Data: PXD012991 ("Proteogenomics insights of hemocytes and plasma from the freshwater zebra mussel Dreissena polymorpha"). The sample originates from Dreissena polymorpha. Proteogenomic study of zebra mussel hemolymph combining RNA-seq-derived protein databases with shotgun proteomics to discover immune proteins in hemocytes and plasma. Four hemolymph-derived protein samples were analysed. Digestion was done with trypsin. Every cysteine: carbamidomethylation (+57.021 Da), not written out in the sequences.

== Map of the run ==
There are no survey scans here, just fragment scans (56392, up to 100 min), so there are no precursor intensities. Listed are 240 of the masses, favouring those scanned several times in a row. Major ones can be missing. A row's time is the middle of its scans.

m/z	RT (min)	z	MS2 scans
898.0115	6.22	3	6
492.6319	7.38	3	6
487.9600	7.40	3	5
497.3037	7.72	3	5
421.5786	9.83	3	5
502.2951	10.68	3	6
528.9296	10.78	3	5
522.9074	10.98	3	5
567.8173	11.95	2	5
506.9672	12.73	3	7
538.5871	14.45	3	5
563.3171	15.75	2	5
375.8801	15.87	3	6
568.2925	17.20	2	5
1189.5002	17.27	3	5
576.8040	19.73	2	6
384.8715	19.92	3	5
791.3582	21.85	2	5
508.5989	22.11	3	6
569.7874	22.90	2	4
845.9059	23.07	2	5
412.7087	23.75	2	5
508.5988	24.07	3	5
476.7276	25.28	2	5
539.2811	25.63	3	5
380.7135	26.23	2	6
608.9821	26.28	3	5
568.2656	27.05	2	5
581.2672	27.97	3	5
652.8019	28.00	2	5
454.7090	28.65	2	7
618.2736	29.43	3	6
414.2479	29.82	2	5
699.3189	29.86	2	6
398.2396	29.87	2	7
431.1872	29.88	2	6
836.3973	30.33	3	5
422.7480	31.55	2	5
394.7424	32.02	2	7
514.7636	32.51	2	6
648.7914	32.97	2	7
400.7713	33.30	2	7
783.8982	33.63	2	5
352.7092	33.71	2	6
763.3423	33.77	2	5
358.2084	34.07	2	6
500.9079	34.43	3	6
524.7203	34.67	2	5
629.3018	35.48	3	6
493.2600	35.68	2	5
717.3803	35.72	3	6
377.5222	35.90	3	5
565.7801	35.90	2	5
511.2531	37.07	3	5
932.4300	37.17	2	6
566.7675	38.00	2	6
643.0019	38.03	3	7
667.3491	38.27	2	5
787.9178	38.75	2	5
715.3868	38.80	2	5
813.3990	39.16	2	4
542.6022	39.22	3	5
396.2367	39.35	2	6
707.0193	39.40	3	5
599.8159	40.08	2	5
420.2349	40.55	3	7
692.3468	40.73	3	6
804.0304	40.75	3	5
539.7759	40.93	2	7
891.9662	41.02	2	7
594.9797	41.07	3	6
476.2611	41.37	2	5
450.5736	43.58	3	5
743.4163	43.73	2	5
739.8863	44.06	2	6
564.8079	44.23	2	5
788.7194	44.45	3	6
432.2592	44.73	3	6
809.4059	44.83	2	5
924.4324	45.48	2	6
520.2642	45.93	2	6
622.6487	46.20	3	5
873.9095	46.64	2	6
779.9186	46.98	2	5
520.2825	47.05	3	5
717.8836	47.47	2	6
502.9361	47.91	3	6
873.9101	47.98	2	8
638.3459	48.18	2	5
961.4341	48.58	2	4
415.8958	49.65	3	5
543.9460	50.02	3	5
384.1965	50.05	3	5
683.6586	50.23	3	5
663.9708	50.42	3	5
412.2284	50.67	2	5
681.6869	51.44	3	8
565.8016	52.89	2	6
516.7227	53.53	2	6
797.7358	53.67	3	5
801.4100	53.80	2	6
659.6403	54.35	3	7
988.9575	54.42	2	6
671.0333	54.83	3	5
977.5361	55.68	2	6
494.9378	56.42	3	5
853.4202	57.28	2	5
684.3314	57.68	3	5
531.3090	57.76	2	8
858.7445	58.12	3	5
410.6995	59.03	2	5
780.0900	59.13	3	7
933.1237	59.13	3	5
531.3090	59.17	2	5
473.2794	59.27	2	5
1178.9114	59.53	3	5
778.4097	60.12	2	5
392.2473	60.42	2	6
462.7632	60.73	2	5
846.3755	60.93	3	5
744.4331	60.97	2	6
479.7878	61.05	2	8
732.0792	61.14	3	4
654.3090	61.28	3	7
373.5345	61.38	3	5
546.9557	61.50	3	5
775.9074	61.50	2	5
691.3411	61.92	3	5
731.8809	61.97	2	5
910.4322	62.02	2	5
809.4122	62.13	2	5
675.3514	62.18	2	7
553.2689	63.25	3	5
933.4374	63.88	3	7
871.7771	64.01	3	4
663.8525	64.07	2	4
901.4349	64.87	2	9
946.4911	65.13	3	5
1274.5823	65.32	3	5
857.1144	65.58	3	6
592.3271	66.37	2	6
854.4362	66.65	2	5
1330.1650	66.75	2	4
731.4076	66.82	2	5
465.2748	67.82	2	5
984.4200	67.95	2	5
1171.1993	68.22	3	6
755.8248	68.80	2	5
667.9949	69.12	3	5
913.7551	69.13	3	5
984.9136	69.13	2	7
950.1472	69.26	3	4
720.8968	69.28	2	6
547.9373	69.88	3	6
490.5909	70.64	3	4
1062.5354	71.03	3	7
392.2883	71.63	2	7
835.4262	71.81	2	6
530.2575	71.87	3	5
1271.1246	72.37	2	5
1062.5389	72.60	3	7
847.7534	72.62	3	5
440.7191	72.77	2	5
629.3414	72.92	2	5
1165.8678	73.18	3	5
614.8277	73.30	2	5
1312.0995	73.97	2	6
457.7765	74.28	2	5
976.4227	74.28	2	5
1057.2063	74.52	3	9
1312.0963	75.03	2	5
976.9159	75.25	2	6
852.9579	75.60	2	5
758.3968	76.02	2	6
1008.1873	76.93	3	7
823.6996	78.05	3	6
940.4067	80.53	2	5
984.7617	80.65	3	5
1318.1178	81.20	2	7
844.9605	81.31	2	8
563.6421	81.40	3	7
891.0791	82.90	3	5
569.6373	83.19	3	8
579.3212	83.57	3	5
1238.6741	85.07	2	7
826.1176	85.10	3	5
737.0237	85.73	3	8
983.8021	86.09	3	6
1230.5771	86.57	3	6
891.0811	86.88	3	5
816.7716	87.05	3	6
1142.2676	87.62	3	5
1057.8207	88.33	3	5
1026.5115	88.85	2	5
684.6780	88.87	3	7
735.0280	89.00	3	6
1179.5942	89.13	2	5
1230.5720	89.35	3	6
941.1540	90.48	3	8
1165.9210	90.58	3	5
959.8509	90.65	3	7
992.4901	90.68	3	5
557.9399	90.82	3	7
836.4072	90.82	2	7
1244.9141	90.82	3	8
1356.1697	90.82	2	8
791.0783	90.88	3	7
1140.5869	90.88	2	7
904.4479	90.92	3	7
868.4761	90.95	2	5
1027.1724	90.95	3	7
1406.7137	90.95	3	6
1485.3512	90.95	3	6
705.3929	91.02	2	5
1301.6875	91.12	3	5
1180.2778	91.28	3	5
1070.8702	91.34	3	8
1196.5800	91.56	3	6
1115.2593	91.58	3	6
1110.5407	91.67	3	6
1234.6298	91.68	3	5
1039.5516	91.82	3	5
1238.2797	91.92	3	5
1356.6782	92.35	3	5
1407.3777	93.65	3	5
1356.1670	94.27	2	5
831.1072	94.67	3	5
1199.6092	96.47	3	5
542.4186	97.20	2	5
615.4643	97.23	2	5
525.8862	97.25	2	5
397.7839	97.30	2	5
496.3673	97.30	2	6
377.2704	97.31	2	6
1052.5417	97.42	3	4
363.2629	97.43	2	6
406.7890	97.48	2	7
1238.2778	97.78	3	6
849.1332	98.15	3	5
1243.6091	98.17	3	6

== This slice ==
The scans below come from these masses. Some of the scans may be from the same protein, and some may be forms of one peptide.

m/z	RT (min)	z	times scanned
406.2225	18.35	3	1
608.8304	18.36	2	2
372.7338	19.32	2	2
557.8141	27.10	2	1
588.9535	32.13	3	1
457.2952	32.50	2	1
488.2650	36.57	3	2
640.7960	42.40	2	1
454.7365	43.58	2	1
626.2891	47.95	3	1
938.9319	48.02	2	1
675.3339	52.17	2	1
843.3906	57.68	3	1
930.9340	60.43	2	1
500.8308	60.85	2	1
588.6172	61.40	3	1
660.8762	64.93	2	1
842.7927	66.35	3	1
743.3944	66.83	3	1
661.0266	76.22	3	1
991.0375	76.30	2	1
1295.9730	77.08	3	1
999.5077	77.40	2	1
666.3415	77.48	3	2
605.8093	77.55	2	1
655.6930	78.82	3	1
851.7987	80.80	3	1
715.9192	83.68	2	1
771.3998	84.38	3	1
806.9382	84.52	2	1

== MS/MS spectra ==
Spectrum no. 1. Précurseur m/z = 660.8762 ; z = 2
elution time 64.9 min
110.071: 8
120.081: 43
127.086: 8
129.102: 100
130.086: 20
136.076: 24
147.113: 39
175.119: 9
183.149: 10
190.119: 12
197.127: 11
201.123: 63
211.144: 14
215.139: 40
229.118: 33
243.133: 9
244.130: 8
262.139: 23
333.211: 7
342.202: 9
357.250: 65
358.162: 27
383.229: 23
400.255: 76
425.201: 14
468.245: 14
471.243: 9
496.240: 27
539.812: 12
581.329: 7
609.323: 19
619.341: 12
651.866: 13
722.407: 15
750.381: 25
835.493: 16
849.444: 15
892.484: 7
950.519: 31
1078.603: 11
First choice: EIKDLLLAYDK - secure, 99%
Source protein: Small ribosomal subunit protein uS9 (DPMN_006283, A0A9D4MRP1)
Marked peaks: 147.11 [y1], 262.14 [y2], 425.20 [y3], 496.24 [y4], 609.32 [y5], 722.41 [y6], 835.49 [y7], 950.52 [y8], 1078.60 [y9], 539.81 [y9++], 243.13 [b2], 129.10 [y1-H2O], 130.09 [y1-NH3], 244.13 [y2-H2O], 468.25 [b4-H2O], 581.33 [b5-H2O], 215.14 [a2], 651.87 [precursor-H2O++], 342.20 [int. DLL], 136.08 [imm(Y)]

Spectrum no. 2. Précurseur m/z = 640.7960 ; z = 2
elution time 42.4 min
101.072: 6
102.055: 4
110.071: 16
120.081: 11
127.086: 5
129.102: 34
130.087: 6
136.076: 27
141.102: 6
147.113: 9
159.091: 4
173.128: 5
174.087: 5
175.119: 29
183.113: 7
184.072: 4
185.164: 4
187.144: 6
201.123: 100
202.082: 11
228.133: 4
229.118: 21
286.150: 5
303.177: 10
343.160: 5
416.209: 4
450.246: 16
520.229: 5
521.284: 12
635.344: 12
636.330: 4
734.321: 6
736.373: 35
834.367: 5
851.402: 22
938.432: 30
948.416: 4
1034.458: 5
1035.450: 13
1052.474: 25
First choice: DLNSDTNAFQR - secure, 99%
Source protein: V-type proton ATPase subunit a (DPMN_026949, A0A9D4RD15)
Marked peaks: 175.12 [y1], 303.18 [y2], 450.25 [y3], 521.28 [y4], 736.37 [y6], 851.40 [y7], 938.43 [y8], 1052.47 [y9], 229.12 [b2], 343.16 [b3], 286.15 [y2-NH3], 834.37 [y7-NH3], 1034.46 [y9-H2O], 1035.45 [y9-NH3], 201.12 [a2], 174.09 [int. NS-CO], 184.07 [int. NS-H2O], 202.08 [int. NS], 228.13 [int. LN], 101.07 [imm(Q)], 120.08 [imm(F)]

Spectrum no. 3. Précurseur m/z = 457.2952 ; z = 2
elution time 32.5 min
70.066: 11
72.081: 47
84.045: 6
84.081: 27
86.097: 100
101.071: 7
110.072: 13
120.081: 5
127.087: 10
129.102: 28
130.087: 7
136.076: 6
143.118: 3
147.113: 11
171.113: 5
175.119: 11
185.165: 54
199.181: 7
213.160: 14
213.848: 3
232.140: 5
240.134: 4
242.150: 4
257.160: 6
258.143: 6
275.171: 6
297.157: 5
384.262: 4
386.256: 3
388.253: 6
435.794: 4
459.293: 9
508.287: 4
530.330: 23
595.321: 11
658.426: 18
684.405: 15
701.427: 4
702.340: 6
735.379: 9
First choice: VLK[Carbamyl]AALQK - probable, 90%
Source protein: Ras GTPase-activating-like protein IQGAP1 (DPMN_106592, A0A9D4K591)
Marked peaks: 147.11 [y1], 275.17 [y2], 388.25 [y3], 459.29 [y4], 530.33 [y5], 701.43 [y6], 213.16 [b2], 384.26 [b3], 129.10 [y1-H2O], 130.09 [y1-NH3], 257.16 [y2-H2O], 258.14 [y2-NH3], 684.41 [y6-NH3], 185.17 [a2], 242.15 [int. LQ], 72.08 [imm(V)], 84.05 [imm(Q-NH3)], 84.08 [imm(K-NH3)], 86.10 [imm(L/I)], 101.07 [imm(Q)]

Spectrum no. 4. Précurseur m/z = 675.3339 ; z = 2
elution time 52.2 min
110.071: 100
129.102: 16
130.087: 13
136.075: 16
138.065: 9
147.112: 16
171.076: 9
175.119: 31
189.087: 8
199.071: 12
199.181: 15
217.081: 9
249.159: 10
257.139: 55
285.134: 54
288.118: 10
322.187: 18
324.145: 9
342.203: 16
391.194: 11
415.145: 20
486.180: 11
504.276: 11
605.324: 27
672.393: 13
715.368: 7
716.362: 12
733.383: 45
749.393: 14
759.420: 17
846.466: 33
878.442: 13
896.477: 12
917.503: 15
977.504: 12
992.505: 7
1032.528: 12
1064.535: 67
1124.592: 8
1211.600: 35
First choice: ESTDALQTLTDR - secure, 99%
Source protein: Ras GTPase-activating-like protein IQGAP1 (DPMN_106592, A0A9D4K591)
Marked peaks: 175.12 [y1], 391.19 [y3], 504.28 [y4], 605.32 [y5], 733.38 [y6], 846.47 [y7], 917.50 [y8], 1032.53 [y9], 217.08 [b2], 715.37 [y6-H2O], 716.36 [y6-NH3], 199.07 [b2-H2O], 415.15 [b4-H2O], 486.18 [b5-H2O], 189.09 [a2], 288.12 [int. TDA]
Likely co-fragmented peptide: HFSVEGQLEFR (2+, m/z 674.84): 285.13 [b2], 322.19 [y2], 749.39 [y6], 977.50 [y8], 1064.54 [y9], 1211.60 [y10]

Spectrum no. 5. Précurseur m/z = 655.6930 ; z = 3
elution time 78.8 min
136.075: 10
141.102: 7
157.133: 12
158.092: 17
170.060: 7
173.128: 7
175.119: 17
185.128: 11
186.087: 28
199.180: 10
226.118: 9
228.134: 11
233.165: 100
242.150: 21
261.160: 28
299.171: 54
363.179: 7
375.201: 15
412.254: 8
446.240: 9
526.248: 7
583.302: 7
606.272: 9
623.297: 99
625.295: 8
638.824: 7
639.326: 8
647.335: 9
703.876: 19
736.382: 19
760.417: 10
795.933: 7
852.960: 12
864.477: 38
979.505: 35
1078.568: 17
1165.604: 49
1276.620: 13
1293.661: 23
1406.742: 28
First choice: FLNAILQSVDKIPYGMR - secure, 99%
Source protein: Ras GTPase-activating-like protein IQGAP1 (DPMN_106592, A0A9D4K591)
Marked peaks: 175.12 [y1], 363.18 [y3], 526.25 [y4], 623.30 [y5], 736.38 [y6], 864.48 [y7], 979.51 [y8], 1078.57 [y9], 1165.60 [y10], 583.30 [y10++], 1293.66 [y11], 647.34 [y11++], 1406.74 [y12], 703.88 [y12++], 760.42 [y13++], 795.93 [y14++], 852.96 [y15++], 261.16 [b2], 375.20 [b3], 446.24 [b4], 158.09 [y1-NH3], 606.27 [y5-NH3], 638.82 [y11-NH3++], 233.17 [a2], 157.13 [int. AI-CO], 185.13 [int. AI], 186.09 [int. NA], 228.13 [int. LN], 242.15 [int. LQ], 299.17 [int. LNA], 412.25 [int. LNAI], 136.08 [imm(Y)], 639.33 [y11-NH3++ isotope]

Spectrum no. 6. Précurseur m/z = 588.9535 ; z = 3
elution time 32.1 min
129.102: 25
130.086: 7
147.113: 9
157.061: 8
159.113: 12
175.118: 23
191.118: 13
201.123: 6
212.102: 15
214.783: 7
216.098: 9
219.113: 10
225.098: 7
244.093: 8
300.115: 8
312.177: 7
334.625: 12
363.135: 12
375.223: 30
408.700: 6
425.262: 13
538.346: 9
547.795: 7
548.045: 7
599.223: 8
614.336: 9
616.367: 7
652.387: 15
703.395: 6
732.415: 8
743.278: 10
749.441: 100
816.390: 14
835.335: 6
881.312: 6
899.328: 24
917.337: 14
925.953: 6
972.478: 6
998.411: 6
First choice: HGQEM[Oxidation]SGSSVPNILHR - secure, 99%
Source protein: V-type proton ATPase subunit a (DPMN_026949, A0A9D4RD15)
Marked peaks: 175.12 [y1], 312.18 [y2], 425.26 [y3], 538.35 [y4], 652.39 [y5], 749.44 [y6], 375.22 [y6++], 599.22 [b5], 300.12 [b5++], 743.28 [b7], 917.34 [b9], 732.42 [y6-NH3], 334.63 [b6-H2O++], 363.14 [b7-H2O++], 899.33 [b9-H2O], 212.10 [int. PN]

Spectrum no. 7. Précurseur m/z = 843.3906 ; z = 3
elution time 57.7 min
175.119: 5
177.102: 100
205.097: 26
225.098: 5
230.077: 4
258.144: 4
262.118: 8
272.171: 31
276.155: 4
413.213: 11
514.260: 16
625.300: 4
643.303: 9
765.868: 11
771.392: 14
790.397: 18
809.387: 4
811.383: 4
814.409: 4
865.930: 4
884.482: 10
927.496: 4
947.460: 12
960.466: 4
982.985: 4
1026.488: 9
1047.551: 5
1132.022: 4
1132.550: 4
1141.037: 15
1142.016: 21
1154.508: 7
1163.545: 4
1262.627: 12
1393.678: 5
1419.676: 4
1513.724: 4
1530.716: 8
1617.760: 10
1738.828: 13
First choice: unknown

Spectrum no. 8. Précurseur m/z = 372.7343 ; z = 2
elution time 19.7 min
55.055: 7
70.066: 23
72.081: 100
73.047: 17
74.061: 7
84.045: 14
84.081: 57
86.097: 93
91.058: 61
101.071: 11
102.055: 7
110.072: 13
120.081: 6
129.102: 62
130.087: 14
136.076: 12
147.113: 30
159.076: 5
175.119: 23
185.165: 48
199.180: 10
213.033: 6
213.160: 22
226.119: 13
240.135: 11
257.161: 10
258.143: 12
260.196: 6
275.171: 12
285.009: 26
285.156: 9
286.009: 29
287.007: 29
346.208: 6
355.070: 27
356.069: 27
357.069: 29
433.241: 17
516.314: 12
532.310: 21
First choice: VLVSAQK - secure, 99%
Source protein: V-type proton ATPase subunit a (DPMN_026949, A0A9D4RD15)
Marked peaks: 147.11 [y1], 275.17 [y2], 346.21 [y3], 433.24 [y4], 532.31 [y5], 213.16 [b2], 129.10 [y1-H2O], 130.09 [y1-NH3], 257.16 [y2-H2O], 258.14 [y2-NH3], 185.17 [a2], 72.08 [imm(V)], 84.05 [imm(Q-NH3)], 84.08 [imm(K-NH3)], 86.10 [imm(L/I)], 101.07 [imm(Q)]

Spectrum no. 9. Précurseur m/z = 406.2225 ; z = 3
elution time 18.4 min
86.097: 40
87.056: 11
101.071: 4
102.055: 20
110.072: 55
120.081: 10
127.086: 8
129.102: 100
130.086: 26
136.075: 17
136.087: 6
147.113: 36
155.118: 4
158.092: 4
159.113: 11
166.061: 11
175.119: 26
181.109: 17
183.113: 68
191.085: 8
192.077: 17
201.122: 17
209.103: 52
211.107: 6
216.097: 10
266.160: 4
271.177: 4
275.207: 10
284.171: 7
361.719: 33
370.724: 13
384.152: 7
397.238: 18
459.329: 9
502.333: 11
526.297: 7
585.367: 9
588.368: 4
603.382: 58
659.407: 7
First choice: EVNTNAEALKK - secure, 99%
Source protein: V-type proton ATPase subunit a (DPMN_026949, A0A9D4RD15)
Marked peaks: 147.11 [y1], 275.21 [y2], 459.33 [y4], 588.37 [y5], 659.41 [y6], 129.10 [y1-H2O], 130.09 [y1-NH3], 211.11 [b2-H2O], 102.06 [a1], 201.12 [a2], 86.10 [imm(L/I)], 87.06 [imm(N)]

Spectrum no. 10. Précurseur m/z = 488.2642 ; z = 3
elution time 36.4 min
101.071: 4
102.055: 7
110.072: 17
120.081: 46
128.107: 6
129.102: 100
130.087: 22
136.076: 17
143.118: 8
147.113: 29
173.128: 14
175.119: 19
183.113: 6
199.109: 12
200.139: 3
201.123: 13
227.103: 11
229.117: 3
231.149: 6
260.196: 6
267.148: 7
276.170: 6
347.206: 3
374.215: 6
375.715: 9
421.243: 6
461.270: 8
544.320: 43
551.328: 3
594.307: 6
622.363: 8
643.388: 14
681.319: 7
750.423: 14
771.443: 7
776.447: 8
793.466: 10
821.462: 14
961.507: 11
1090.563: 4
First choice: KFPESEEKDILK - probable, 90%
Source protein: Ras GTPase-activating-like protein IQGAP1 (DPMN_106592, A0A9D4K591)
Marked peaks: 147.11 [y1], 260.20 [y2], 961.51 [y8], 1090.56 [y9], 594.31 [y10++], 276.17 [b2], 129.10 [y1-H2O], 130.09 [y1-NH3], 102.06 [imm(E)], 120.08 [imm(F)]
Likely co-fragmented peptide: TRPPVAAGAVGLAQR (3+, m/z 488.62): 175.12 [y1], 374.22 [y3], 544.32 [y5], 551.33 [b5], 622.36 [b6], 643.39 [y6], 750.42 [b8], 771.44 [y8], 821.46 [b9]

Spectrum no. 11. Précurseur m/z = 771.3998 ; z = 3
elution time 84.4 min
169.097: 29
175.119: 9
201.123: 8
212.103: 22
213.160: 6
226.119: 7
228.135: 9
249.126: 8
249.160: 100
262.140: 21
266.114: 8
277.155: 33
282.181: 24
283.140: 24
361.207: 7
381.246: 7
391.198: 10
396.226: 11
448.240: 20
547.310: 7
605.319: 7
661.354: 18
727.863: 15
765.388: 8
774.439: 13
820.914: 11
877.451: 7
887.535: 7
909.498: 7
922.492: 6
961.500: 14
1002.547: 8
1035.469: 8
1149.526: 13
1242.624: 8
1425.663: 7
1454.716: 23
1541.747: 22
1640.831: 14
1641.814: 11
First choice: YINPAIVSPDAFDIINVSVDK, carrying a sodium ion in place of a proton (+21.982 Da) at an undetermined site - probable, 90%
Source protein: Ras GTPase-activating-like protein IQGAP1 (DPMN_106592, A0A9D4K591)
Marked peaks: 262.14 [y2], 361.21 [y3], 448.24 [y4], 547.31 [y5], 661.35 [y6], 774.44 [y7], 1242.62 [y11], 1454.72 [y13], 727.86 [y13++], 1541.75 [y14], 1640.83 [y15], 820.91 [y15++], 877.45 [y16++], 961.50 [y18++], 277.16 [b2], 391.20 [b3], 1425.66 [b13], 249.16 [a2], 765.39 [precursor-H2O+++], 169.10 [int. PA], 212.10 [int. NP], 213.16 [int. IV], 228.14 [int. IN], 282.18 [int. PAI], 283.14 [int. NPA], 396.23 [int. INPA]

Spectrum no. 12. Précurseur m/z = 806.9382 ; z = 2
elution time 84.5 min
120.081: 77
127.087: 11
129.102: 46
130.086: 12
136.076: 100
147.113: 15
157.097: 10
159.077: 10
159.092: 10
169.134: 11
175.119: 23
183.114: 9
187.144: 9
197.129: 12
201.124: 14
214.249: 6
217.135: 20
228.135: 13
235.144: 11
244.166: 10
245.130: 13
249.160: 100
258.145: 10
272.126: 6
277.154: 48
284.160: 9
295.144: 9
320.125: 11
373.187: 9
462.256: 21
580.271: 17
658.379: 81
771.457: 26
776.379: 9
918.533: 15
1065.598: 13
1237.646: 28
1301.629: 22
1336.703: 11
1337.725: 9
First choice: LYVGDFFLPVSVEK - secure, 99%
Source protein: C2 DOCK-type domain-containing protein (DPMN_091728, A0A9D4QZI0)
Marked peaks: 147.11 [y1], 462.26 [y4], 658.38 [y6], 771.46 [y7], 918.53 [y8], 1065.60 [y9], 1237.65 [y11], 1336.70 [y12], 277.15 [b2], 1337.73 [b12], 129.10 [y1-H2O], 130.09 [y1-NH3], 258.15 [y2-H2O], 249.16 [a2], 157.10 [int. VG], 169.13 [int. PV-CO], 197.13 [int. PV], 272.13 [int. VGD], 284.16 [int. PVS], 295.14 [int. FF], 320.13 [int. GDF], 120.08 [imm(F)], 136.08 [imm(Y)]

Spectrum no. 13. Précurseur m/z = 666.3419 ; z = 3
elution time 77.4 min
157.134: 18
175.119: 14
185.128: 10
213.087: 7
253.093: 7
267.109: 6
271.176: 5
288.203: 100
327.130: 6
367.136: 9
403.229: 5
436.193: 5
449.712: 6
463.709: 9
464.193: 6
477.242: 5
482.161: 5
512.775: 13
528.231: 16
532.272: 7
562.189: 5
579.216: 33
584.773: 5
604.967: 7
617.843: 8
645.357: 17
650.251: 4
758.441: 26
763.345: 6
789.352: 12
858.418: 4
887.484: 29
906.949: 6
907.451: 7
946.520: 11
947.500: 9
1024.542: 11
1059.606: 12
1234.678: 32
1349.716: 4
First choice: IAPDNHDPLHELLEDLR - secure, 99%
Source protein: Ras GTPase-activating-like protein IQGAP1 (DPMN_106592, A0A9D4K591)
Marked peaks: 175.12 [y1], 288.20 [y2], 403.23 [y3], 532.27 [y4], 645.36 [y5], 758.44 [y6], 887.48 [y7], 1024.54 [y8], 512.78 [y8++], 1234.68 [y10], 617.84 [y10++], 1349.72 [y11], 858.42 [y14++], 906.95 [y15++], 604.97 [y15+++], 185.13 [b2], 271.18 [y2-NH3], 157.13 [a2], 213.09 [int. PD], 253.09 [int. HD], 267.11 [int. HE], 327.13 [int. PDN], 367.14 [int. DNH], 477.24 [int. PLHE], 482.16 [int. DNHD], 579.22 [int. PDNHD], 907.45 [y15++ isotope]

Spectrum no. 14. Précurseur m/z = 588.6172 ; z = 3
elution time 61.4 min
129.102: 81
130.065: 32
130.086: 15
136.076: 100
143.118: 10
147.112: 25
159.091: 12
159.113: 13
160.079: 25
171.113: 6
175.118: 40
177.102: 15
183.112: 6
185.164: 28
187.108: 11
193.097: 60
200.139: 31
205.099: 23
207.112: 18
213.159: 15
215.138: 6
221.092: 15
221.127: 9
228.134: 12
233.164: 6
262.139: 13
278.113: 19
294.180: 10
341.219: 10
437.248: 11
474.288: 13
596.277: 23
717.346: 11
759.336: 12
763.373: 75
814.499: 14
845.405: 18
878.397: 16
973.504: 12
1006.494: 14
First choice: GYGFVSFKDPNDYVR - probable, 95%
Source protein: RNA-binding protein 42 (DPMN_176341, A0A9D4E838)
Marked peaks: 175.12 [y1], 437.25 [y3], 763.37 [y6], 878.40 [y7], 1006.49 [y8], 221.09 [b2], 278.11 [b3], 845.41 [y14-NH3++], 193.10 [a2], 159.11 [int. VS-CO], 177.10 [int. GF-CO], 187.11 [int. VS], 205.10 [int. GF], 136.08 [imm(Y)]

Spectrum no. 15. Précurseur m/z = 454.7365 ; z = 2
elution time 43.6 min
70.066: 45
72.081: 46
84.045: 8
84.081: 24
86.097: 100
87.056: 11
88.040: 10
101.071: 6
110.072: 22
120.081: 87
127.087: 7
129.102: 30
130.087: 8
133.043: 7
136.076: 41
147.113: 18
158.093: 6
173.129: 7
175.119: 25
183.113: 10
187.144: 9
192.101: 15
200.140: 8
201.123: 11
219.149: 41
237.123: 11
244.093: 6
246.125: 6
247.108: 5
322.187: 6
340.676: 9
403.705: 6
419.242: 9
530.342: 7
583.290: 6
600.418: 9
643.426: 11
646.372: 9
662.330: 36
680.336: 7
First choice: FVNEIMR - favoured, 75%; or FVNELMR - outside chance, 15%
Source protein: V-type proton ATPase subunit a (DPMN_026949, A0A9D4RD15)
Marked peaks, assuming the first: 175.12 [y1], 419.24 [y3], 662.33 [y5], 158.09 [y1-NH3], 219.15 [a2], 244.09 [int. NE], 72.08 [imm(V)], 84.05 [imm(E-H2O)], 86.10 [imm(L/I)], 87.06 [imm(N)], 120.08 [imm(F)]

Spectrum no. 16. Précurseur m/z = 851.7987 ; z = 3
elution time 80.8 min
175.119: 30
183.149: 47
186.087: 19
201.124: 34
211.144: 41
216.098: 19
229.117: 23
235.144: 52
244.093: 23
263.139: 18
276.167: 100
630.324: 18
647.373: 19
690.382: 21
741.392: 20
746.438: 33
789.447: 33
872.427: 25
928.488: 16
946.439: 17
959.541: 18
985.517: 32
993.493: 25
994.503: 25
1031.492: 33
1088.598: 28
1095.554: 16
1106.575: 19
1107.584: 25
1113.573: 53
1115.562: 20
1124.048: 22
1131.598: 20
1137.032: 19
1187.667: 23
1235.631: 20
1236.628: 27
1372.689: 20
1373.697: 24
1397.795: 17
First choice: unassigned

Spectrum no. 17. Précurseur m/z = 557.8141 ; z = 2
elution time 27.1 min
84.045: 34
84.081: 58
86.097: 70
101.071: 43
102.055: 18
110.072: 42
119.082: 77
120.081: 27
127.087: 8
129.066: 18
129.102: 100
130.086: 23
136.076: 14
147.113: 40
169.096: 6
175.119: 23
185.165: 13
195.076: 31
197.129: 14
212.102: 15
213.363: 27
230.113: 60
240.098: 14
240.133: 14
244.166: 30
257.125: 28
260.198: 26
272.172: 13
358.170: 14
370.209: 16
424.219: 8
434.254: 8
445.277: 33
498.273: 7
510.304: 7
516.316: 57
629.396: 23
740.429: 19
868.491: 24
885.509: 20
First choice: TQQQIAGQLK - secure, 99%
Source protein: RNA-binding protein 42 (DPMN_176341, A0A9D4E838)
Marked peaks: 147.11 [y1], 260.20 [y2], 445.28 [y4], 516.32 [y5], 629.40 [y6], 885.51 [y8], 230.11 [b2], 358.17 [b3], 129.10 [y1-H2O], 130.09 [y1-NH3], 740.43 [y7-NH3], 868.49 [y8-NH3], 212.10 [b2-H2O], 257.13 [int. AGQ], 370.21 [int. QQI], 84.05 [imm(Q-NH3)], 84.08 [imm(K-NH3)], 86.10 [imm(L/I)], 101.07 [imm(Q)]

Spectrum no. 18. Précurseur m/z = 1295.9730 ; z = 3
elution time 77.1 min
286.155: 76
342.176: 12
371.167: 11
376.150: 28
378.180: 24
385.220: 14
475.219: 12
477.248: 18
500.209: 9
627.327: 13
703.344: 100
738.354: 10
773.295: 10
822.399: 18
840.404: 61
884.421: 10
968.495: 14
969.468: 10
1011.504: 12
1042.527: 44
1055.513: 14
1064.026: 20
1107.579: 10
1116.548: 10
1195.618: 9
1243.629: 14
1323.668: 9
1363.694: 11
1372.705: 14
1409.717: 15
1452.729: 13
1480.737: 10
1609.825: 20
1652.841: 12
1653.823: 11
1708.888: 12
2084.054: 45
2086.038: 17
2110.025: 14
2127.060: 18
First choice: none found

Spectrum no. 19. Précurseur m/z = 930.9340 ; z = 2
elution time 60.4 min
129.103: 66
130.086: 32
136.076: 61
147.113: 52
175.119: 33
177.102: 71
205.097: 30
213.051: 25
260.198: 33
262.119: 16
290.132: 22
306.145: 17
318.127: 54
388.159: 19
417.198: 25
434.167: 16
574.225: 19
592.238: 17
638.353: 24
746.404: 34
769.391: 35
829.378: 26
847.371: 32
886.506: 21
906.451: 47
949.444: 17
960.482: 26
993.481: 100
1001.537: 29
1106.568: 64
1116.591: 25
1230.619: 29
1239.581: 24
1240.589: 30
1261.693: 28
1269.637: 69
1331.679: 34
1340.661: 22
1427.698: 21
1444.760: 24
First choice: GFGGDSAYLSHMNTYIK - secure, 99%
Source protein: Ras GTPase-activating-like protein IQGAP1 (DPMN_106592, A0A9D4K591)
Marked peaks: 147.11 [y1], 260.20 [y2], 638.35 [y5], 769.39 [y6], 906.45 [y7], 993.48 [y8], 1106.57 [y9], 1269.64 [y10], 1340.66 [y11], 1427.70 [y12], 205.10 [b2], 262.12 [b3], 434.17 [b5], 592.24 [b7], 129.10 [y1-H2O], 130.09 [y1-NH3], 574.23 [b7-H2O], 177.10 [a2], 136.08 [imm(Y)]
Likely co-fragmented peptide: MWVLTNGVVDSRPCVK (2+, m/z 930.97): 318.13 [b2], 417.20 [b3], 746.40 [y6], 1116.59 [y10], 1331.68 [y12], 1444.76 [y13]

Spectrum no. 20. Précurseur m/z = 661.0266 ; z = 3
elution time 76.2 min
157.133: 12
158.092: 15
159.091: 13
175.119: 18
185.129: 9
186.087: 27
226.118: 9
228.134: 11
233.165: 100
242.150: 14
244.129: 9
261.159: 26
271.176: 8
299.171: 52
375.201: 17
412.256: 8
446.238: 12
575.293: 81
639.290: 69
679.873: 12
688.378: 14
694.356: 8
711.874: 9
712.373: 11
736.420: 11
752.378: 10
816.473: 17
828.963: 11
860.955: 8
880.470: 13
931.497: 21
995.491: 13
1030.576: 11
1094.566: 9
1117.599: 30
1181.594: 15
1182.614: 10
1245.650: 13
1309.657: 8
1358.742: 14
Against scan 5, this peptide measures about 16.00 Da heavier. The peaks in common include that scan's b2, b3, b4 and y1. Moved by the same mass: scan 5's y5 to 639.29, y6 to 752.38, y7 to 880.47, y8 to 995.49, y9 to 1094.57.
First choice: FLNAILQSVDKIPYGM[Oxidation]R - secure, 99%
Source protein: Ras GTPase-activating-like protein IQGAP1 (DPMN_106592, A0A9D4K591)
Marked peaks: 175.12 [y1], 639.29 [y5], 752.38 [y6], 880.47 [y7], 995.49 [y8], 1094.57 [y9], 1181.59 [y10], 1309.66 [y11], 711.87 [y12++], 860.96 [y15++], 261.16 [b2], 375.20 [b3], 446.24 [b4], 158.09 [y1-NH3], 575.29 [y5-CH4SO], 688.38 [y6-CH4SO], 816.47 [y7-CH4SO], 931.50 [y8-CH4SO], 1117.60 [y10-CH4SO], 1245.65 [y11-CH4SO], 1358.74 [y12-CH4SO], 679.87 [y12-CH4SO++], 233.17 [a2], 157.13 [int. AI-CO], 185.13 [int. AI], 186.09 [int. NA], 228.13 [int. LN], 242.15 [int. LQ], 244.13 [int. DK], 299.17 [int. LNA], 412.26 [int. LNAI], 712.37 [y12++ isotope]

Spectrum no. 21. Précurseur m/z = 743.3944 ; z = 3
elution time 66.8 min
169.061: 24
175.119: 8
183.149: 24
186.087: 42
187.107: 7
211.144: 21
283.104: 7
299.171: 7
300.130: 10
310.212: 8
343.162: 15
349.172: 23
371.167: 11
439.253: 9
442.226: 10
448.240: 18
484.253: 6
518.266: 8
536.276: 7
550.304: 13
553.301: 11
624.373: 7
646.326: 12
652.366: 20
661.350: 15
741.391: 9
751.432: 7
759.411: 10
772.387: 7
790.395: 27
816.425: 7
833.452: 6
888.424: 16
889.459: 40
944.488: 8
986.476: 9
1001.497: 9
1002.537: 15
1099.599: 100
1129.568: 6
First choice: GQNALKEM[Oxidation]LQPLVENVVSDK - secure, 99%
Source protein: Ras GTPase-activating-like protein IQGAP1 (DPMN_106592, A0A9D4K591)
Marked peaks: 349.17 [y3], 448.24 [y4], 661.35 [y6], 790.40 [y7], 889.46 [y8], 1099.60 [y10], 550.30 [y10++], 186.09 [b2], 300.13 [b3], 371.17 [b4], 484.25 [b5], 741.39 [b7], 888.42 [b8], 1129.57 [b10], 772.39 [y7-H2O], 169.06 [b2-NH3], 283.10 [b3-NH3], 183.15 [int. PL-CO], 187.11 [int. VS], 211.14 [int. PL], 299.17 [int. NAL], 310.21 [int. PLV], 343.16 [int. VEN], 439.25 [int. PLVE], 442.23 [int. VENV], 518.27 [int. LKEM[Oxidation]], 553.30 [int. PLVEN], 652.37 [int. PLVENV]

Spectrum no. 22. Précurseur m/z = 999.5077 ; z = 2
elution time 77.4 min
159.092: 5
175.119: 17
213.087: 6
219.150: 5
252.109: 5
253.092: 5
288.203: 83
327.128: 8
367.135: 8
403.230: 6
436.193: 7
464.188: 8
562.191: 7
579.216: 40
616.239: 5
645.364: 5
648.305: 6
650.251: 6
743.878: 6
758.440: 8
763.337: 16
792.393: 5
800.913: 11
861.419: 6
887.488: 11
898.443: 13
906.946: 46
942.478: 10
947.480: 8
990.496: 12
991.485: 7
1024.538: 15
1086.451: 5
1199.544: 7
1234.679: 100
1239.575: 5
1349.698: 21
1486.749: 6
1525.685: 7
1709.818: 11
First choice: IAPDNHDPLHELLEDLR isolated at M+1 - secure, 99%
Source protein: Ras GTPase-activating-like protein IQGAP1 (DPMN_106592, A0A9D4K591)
Marked peaks: 175.12 [y1], 288.20 [y2], 403.23 [y3], 645.36 [y5], 758.44 [y6], 887.49 [y7], 1024.54 [y8], 1234.68 [y10], 1349.70 [y11], 1486.75 [y12], 743.88 [y12++], 800.91 [y13++], 906.95 [y15++], 942.48 [y16++], 648.31 [b6], 763.34 [b7], 1239.58 [b11], 1709.82 [b15], 792.39 [y13-NH3++], 898.44 [y15-NH3++], 990.50 [precursor-NH3++], 213.09 [int. PD], 252.11 [int. NH], 253.09 [int. HD], 327.13 [int. PDN], 367.14 [int. DNH], 464.19 [int. PDNH], 579.22 [int. PDNHD]

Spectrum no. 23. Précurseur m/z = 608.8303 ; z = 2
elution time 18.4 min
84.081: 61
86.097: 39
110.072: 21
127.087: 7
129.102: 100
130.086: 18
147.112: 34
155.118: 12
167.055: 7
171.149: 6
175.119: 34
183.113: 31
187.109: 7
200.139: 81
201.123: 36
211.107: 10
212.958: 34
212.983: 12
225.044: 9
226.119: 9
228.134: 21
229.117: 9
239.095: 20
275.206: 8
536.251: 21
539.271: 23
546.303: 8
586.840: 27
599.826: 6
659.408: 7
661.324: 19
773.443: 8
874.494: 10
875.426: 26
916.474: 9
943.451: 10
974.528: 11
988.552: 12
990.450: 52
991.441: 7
The same neutral mass as scan 9, in a different charge state and at about the same time. Recurring here: scan 9's y1, y2 and y6.
First choice: EVNTNAEALKK - secure, 99%
Source protein: V-type proton ATPase subunit a (DPMN_026949, A0A9D4RD15)
Marked peaks: 147.11 [y1], 275.21 [y2], 659.41 [y6], 773.44 [y7], 874.49 [y8], 229.12 [b2], 129.10 [y1-H2O], 130.09 [y1-NH3], 211.11 [b2-H2O], 201.12 [a2], 599.83 [precursor-H2O++], 84.08 [imm(K-NH3)], 86.10 [imm(L/I)]

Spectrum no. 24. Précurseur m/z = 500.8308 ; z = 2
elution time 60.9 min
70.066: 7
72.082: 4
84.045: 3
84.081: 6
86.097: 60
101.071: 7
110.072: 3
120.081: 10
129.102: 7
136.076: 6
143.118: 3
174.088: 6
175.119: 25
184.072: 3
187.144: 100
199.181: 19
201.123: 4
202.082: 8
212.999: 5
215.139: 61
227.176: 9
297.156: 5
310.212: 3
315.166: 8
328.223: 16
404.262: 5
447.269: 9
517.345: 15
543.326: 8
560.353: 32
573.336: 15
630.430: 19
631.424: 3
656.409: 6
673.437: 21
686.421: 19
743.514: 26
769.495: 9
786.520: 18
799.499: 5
First choice: TLLILTK[Carbamyl]R - probable, 85%
Source protein: Ras GTPase-activating-like protein IQGAP1 (DPMN_106592, A0A9D4K591)
Marked peaks: 175.12 [y1], 447.27 [y3], 560.35 [y4], 673.44 [y5], 786.52 [y6], 215.14 [b2], 328.22 [b3], 543.33 [y4-NH3], 656.41 [y5-NH3], 769.50 [y6-NH3], 310.21 [b3-H2O], 187.14 [a2], 199.18 [int. LL-CO], 227.18 [int. LL], 86.10 [imm(L/I)]

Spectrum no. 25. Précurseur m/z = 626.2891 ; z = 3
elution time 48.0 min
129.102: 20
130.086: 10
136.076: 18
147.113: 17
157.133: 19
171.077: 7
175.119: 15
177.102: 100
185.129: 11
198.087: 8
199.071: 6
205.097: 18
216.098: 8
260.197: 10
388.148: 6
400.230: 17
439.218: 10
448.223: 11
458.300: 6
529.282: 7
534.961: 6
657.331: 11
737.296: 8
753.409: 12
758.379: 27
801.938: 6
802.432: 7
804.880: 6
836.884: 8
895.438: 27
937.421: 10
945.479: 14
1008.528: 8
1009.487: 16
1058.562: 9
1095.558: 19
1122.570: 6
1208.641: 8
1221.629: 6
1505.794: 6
Against scan 19, this peptide measures about 15.99 Da heavier. The peaks in common include scan 19's b2, y1 and y2. Shifted by that mass: that scan's y8 to 1009.49, y9 to 1122.57.
First choice: GFGGDSAYLSHM[Oxidation]NTYIK - probable, 90%
Source protein: Ras GTPase-activating-like protein IQGAP1 (DPMN_106592, A0A9D4K591)
Marked peaks: 147.11 [y1], 260.20 [y2], 1009.49 [y8], 1122.57 [y9], 836.88 [y15++], 205.10 [b2], 129.10 [y1-H2O], 130.09 [y1-NH3], 945.48 [y8-CH4SO], 1058.56 [y9-CH4SO], 1221.63 [y10-CH4SO], 737.30 [b8-H2O], 177.10 [a2], 136.08 [imm(Y)]
Likely co-fragmented peptide: QSGPPSLLSIHTQEPQR (3+, m/z 625.66): 175.12 [y1], 216.10 [b2], 400.23 [y3], 657.33 [y5], 758.38 [y6], 895.44 [y7], 1008.53 [y8], 1095.56 [y9], 1208.64 [y10]

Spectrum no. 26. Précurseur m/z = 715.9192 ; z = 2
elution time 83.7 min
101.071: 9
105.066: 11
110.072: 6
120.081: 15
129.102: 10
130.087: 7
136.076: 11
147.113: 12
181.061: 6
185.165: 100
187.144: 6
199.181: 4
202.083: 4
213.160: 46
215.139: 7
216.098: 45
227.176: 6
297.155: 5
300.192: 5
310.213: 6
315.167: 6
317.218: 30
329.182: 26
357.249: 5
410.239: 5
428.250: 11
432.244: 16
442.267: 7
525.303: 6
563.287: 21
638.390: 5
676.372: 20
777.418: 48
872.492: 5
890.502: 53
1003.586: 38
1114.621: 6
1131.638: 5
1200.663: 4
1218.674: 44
First choice: unassigned

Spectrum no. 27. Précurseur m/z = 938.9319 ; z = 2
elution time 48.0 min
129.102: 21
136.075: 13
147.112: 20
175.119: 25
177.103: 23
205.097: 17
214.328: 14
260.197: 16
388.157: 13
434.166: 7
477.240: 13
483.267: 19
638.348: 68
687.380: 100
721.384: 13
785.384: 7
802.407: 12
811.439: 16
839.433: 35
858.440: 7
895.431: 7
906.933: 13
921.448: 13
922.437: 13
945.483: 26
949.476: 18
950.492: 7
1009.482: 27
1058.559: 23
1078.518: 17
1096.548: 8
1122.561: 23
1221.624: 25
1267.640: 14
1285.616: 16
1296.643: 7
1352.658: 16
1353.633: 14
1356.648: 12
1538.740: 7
Same neutral mass as scan 25, in a different charge state and at about the same time. The peaks in common include that scan's b2, y1, y2, y8 and y9.
First choice: GFGGDSAYLSHM[Oxidation]NTYIK - secure, 99%
Source protein: Ras GTPase-activating-like protein IQGAP1 (DPMN_106592, A0A9D4K591)
Marked peaks: 147.11 [y1], 260.20 [y2], 638.35 [y5], 785.38 [y6], 922.44 [y7], 1009.48 [y8], 1122.56 [y9], 1285.62 [y10], 1356.65 [y11], 205.10 [b2], 434.17 [b5], 129.10 [y1-H2O], 721.38 [y6-CH4SO], 858.44 [y7-CH4SO], 945.48 [y8-CH4SO], 1058.56 [y9-CH4SO], 1221.62 [y10-CH4SO], 177.10 [a2], 906.93 [precursor-CH4SO++], 136.08 [imm(Y)]

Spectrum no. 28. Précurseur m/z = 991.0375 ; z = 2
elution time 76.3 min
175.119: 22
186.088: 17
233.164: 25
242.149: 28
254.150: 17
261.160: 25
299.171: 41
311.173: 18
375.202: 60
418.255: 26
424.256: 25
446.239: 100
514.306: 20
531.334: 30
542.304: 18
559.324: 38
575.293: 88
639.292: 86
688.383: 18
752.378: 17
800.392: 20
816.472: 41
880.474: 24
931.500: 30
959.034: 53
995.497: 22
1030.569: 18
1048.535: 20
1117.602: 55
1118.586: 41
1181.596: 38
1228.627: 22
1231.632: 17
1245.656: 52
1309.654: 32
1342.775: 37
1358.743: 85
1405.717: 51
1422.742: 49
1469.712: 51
Same neutral mass as scan 20, at another charge and at about the same time. Recurring here: scan 20's b4, y1, y5, y6, y7, y8, y10 and y11.
First choice: FLNAILQSVDKIPYGM[Oxidation]R - secure, 99%
Source protein: Ras GTPase-activating-like protein IQGAP1 (DPMN_106592, A0A9D4K591)
Marked peaks: 175.12 [y1], 639.29 [y5], 752.38 [y6], 880.47 [y7], 995.50 [y8], 1181.60 [y10], 1309.65 [y11], 1422.74 [y12], 261.16 [b2], 375.20 [b3], 446.24 [b4], 559.32 [b5], 1342.78 [b12], 575.29 [y5-CH4SO], 688.38 [y6-CH4SO], 816.47 [y7-CH4SO], 931.50 [y8-CH4SO], 1030.57 [y9-CH4SO], 1117.60 [y10-CH4SO], 1245.66 [y11-CH4SO], 1358.74 [y12-CH4SO], 1405.72 [y12-NH3], 233.16 [a2], 959.03 [precursor-CH4SO++], 186.09 [int. NA], 242.15 [int. LQ], 299.17 [int. LNA]

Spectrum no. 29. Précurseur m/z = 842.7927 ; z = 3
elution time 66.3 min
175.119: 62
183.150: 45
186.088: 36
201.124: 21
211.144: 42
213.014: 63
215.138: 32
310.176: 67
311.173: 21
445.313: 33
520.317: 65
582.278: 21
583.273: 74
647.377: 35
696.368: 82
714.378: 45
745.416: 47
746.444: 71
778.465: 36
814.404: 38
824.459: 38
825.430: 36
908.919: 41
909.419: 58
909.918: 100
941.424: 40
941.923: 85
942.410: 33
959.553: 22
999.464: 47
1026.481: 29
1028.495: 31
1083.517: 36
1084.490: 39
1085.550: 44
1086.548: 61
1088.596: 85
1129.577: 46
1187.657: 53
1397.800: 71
Compared with scan 21, the neutral mass is about 298.19 Da heavier. Recurring here: that scan's b2 and b10. Shifted by that mass: that scan's y3 to 647.38 (y6 here), y4 to 746.44 (y7 here), y6 to 959.55 (y9 here), y7 to 1088.60 (y10 here), y8 to 1187.66 (y11 here).
First choice: GQNALKEM[Oxidation]LQPLVENVVSDKGLK - probable, 90%
Source protein: Ras GTPase-activating-like protein IQGAP1 (DPMN_106592, A0A9D4K591)
Marked peaks: 445.31 [y4], 647.38 [y6], 746.44 [y7], 959.55 [y9], 1088.60 [y10], 1187.66 [y11], 1397.80 [y13], 186.09 [b2], 1129.58 [b10]

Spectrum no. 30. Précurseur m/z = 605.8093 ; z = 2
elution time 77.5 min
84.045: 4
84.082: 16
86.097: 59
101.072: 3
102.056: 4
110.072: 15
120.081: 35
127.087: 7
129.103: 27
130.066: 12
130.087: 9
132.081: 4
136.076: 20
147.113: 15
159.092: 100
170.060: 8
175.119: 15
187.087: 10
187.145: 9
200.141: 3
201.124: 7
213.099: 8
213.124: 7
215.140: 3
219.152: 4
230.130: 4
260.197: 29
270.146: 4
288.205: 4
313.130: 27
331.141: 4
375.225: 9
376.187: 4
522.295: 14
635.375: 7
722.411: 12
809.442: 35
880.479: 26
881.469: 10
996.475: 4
First choice: GSWASSIFDLK - secure, 99%
Source protein: C2 DOCK-type domain-containing protein (DPMN_091728, A0A9D4QZI0)
Marked peaks: 147.11 [y1], 260.20 [y2], 375.23 [y3], 522.30 [y4], 635.38 [y5], 722.41 [y6], 809.44 [y7], 880.48 [y8], 331.14 [b3], 129.10 [y1-H2O], 130.09 [y1-NH3], 313.13 [b3-H2O], 201.12 [int. SI], 376.19 [int. IFD], 84.08 [imm(K-NH3)], 86.10 [imm(L/I)], 120.08 [imm(F)], 159.09 [imm(W)]

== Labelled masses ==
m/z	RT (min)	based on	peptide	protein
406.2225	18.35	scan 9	EVNTNAEALKK	V-type proton ATPase subunit a (A0A9D4RD15)
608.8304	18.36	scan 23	EVNTNAEALKK	V-type proton ATPase subunit a (A0A9D4RD15)
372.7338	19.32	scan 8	VLVSAQK	V-type proton ATPase subunit a (A0A9D4RD15)
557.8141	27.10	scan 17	TQQQIAGQLK	RNA-binding protein 42 (A0A9D4E838)
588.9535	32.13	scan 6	HGQEM[Oxidation]SGSSVPNILHR	V-type proton ATPase subunit a (A0A9D4RD15)
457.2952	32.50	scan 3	VLK[Carbamyl]AALQK	Ras GTPase-activating-like protein IQGAP1 (A0A9D4K591)
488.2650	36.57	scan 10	KFPESEEKDILK	Ras GTPase-activating-like protein IQGAP1 (A0A9D4K591)
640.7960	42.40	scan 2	DLNSDTNAFQR	V-type proton ATPase subunit a (A0A9D4RD15)
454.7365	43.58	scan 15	FVNEIMR (I or L uncertain)	V-type proton ATPase subunit a (A0A9D4RD15)
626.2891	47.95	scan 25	GFGGDSAYLSHM[Oxidation]NTYIK	Ras GTPase-activating-like protein IQGAP1 (A0A9D4K591)
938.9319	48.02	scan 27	GFGGDSAYLSHM[Oxidation]NTYIK	Ras GTPase-activating-like protein IQGAP1 (A0A9D4K591)
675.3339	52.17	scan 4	ESTDALQTLTDR	Ras GTPase-activating-like protein IQGAP1 (A0A9D4K591)
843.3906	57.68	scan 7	unknown	-
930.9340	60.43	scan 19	GFGGDSAYLSHMNTYIK	Ras GTPase-activating-like protein IQGAP1 (A0A9D4K591)
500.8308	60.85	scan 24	TLLILTK[Carbamyl]R	Ras GTPase-activating-like protein IQGAP1 (A0A9D4K591)
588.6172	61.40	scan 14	GYGFVSFKDPNDYVR	RNA-binding protein 42 (A0A9D4E838)
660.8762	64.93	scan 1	EIKDLLLAYDK	Small ribosomal subunit protein uS9 (A0A9D4MRP1)
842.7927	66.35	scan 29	GQNALKEM[Oxidation]LQPLVENVVSDKGLK	Ras GTPase-activating-like protein IQGAP1 (A0A9D4K591)
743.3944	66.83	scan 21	GQNALKEM[Oxidation]LQPLVENVVSDK	Ras GTPase-activating-like protein IQGAP1 (A0A9D4K591)
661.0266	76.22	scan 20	FLNAILQSVDKIPYGM[Oxidation]R	Ras GTPase-activating-like protein IQGAP1 (A0A9D4K591)
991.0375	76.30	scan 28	FLNAILQSVDKIPYGM[Oxidation]R	Ras GTPase-activating-like protein IQGAP1 (A0A9D4K591)
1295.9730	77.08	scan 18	unknown	-
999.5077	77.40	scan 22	IAPDNHDPLHELLEDLR isolated at M+1	Ras GTPase-activating-like protein IQGAP1 (A0A9D4K591)
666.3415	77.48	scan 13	IAPDNHDPLHELLEDLR	Ras GTPase-activating-like protein IQGAP1 (A0A9D4K591)
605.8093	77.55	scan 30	GSWASSIFDLK	C2 DOCK-type domain-containing protein (A0A9D4QZI0)
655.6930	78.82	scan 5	FLNAILQSVDKIPYGMR	Ras GTPase-activating-like protein IQGAP1 (A0A9D4K591)
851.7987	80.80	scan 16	unknown	-
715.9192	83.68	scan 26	unknown	-
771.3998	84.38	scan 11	YINPAIVSPDAFDIINVSVDK with a sodium ion in place of a proton (+21.982 Da) (unlocalised)	Ras GTPase-activating-like protein IQGAP1 (A0A9D4K591)
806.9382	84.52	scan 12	LYVGDFFLPVSVEK	C2 DOCK-type domain-containing protein (A0A9D4QZI0)

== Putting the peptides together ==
- Scans 2, 6, 8, 9, 15 and 23: 5 peptides of V-type proton ATPase subunit a (DPMN_026949, A0A9D4RD15). These scans cover residues 39-49, 51-57, 110-120, 281-287 and 338-353 of its 886 residues.
- Scans 3, 4, 5, 10, 11, 13, 19, 20, 21, 22, 24, 25, 27, 28 and 29: 10 peptides of Ras GTPase-activating-like protein IQGAP1 (DPMN_106592, A0A9D4K591). These scans cover residues 1186-1208, 1255-1283, 1288-1307, 1317-1337, 1362-1378, 1438-1454 and 1506-1513 of its 1609 residues.
- Scans 12 and 30: 2 peptides of C2 DOCK-type domain-containing protein (DPMN_091728, A0A9D4QZI0). These scans cover residues 181-191 and 695-708 of its 1270 residues.
- Scans 14 and 17: 2 peptides of RNA-binding protein 42 (DPMN_176341, A0A9D4E838). These scans cover residues 65-74 and 486-500 of its 543 residues.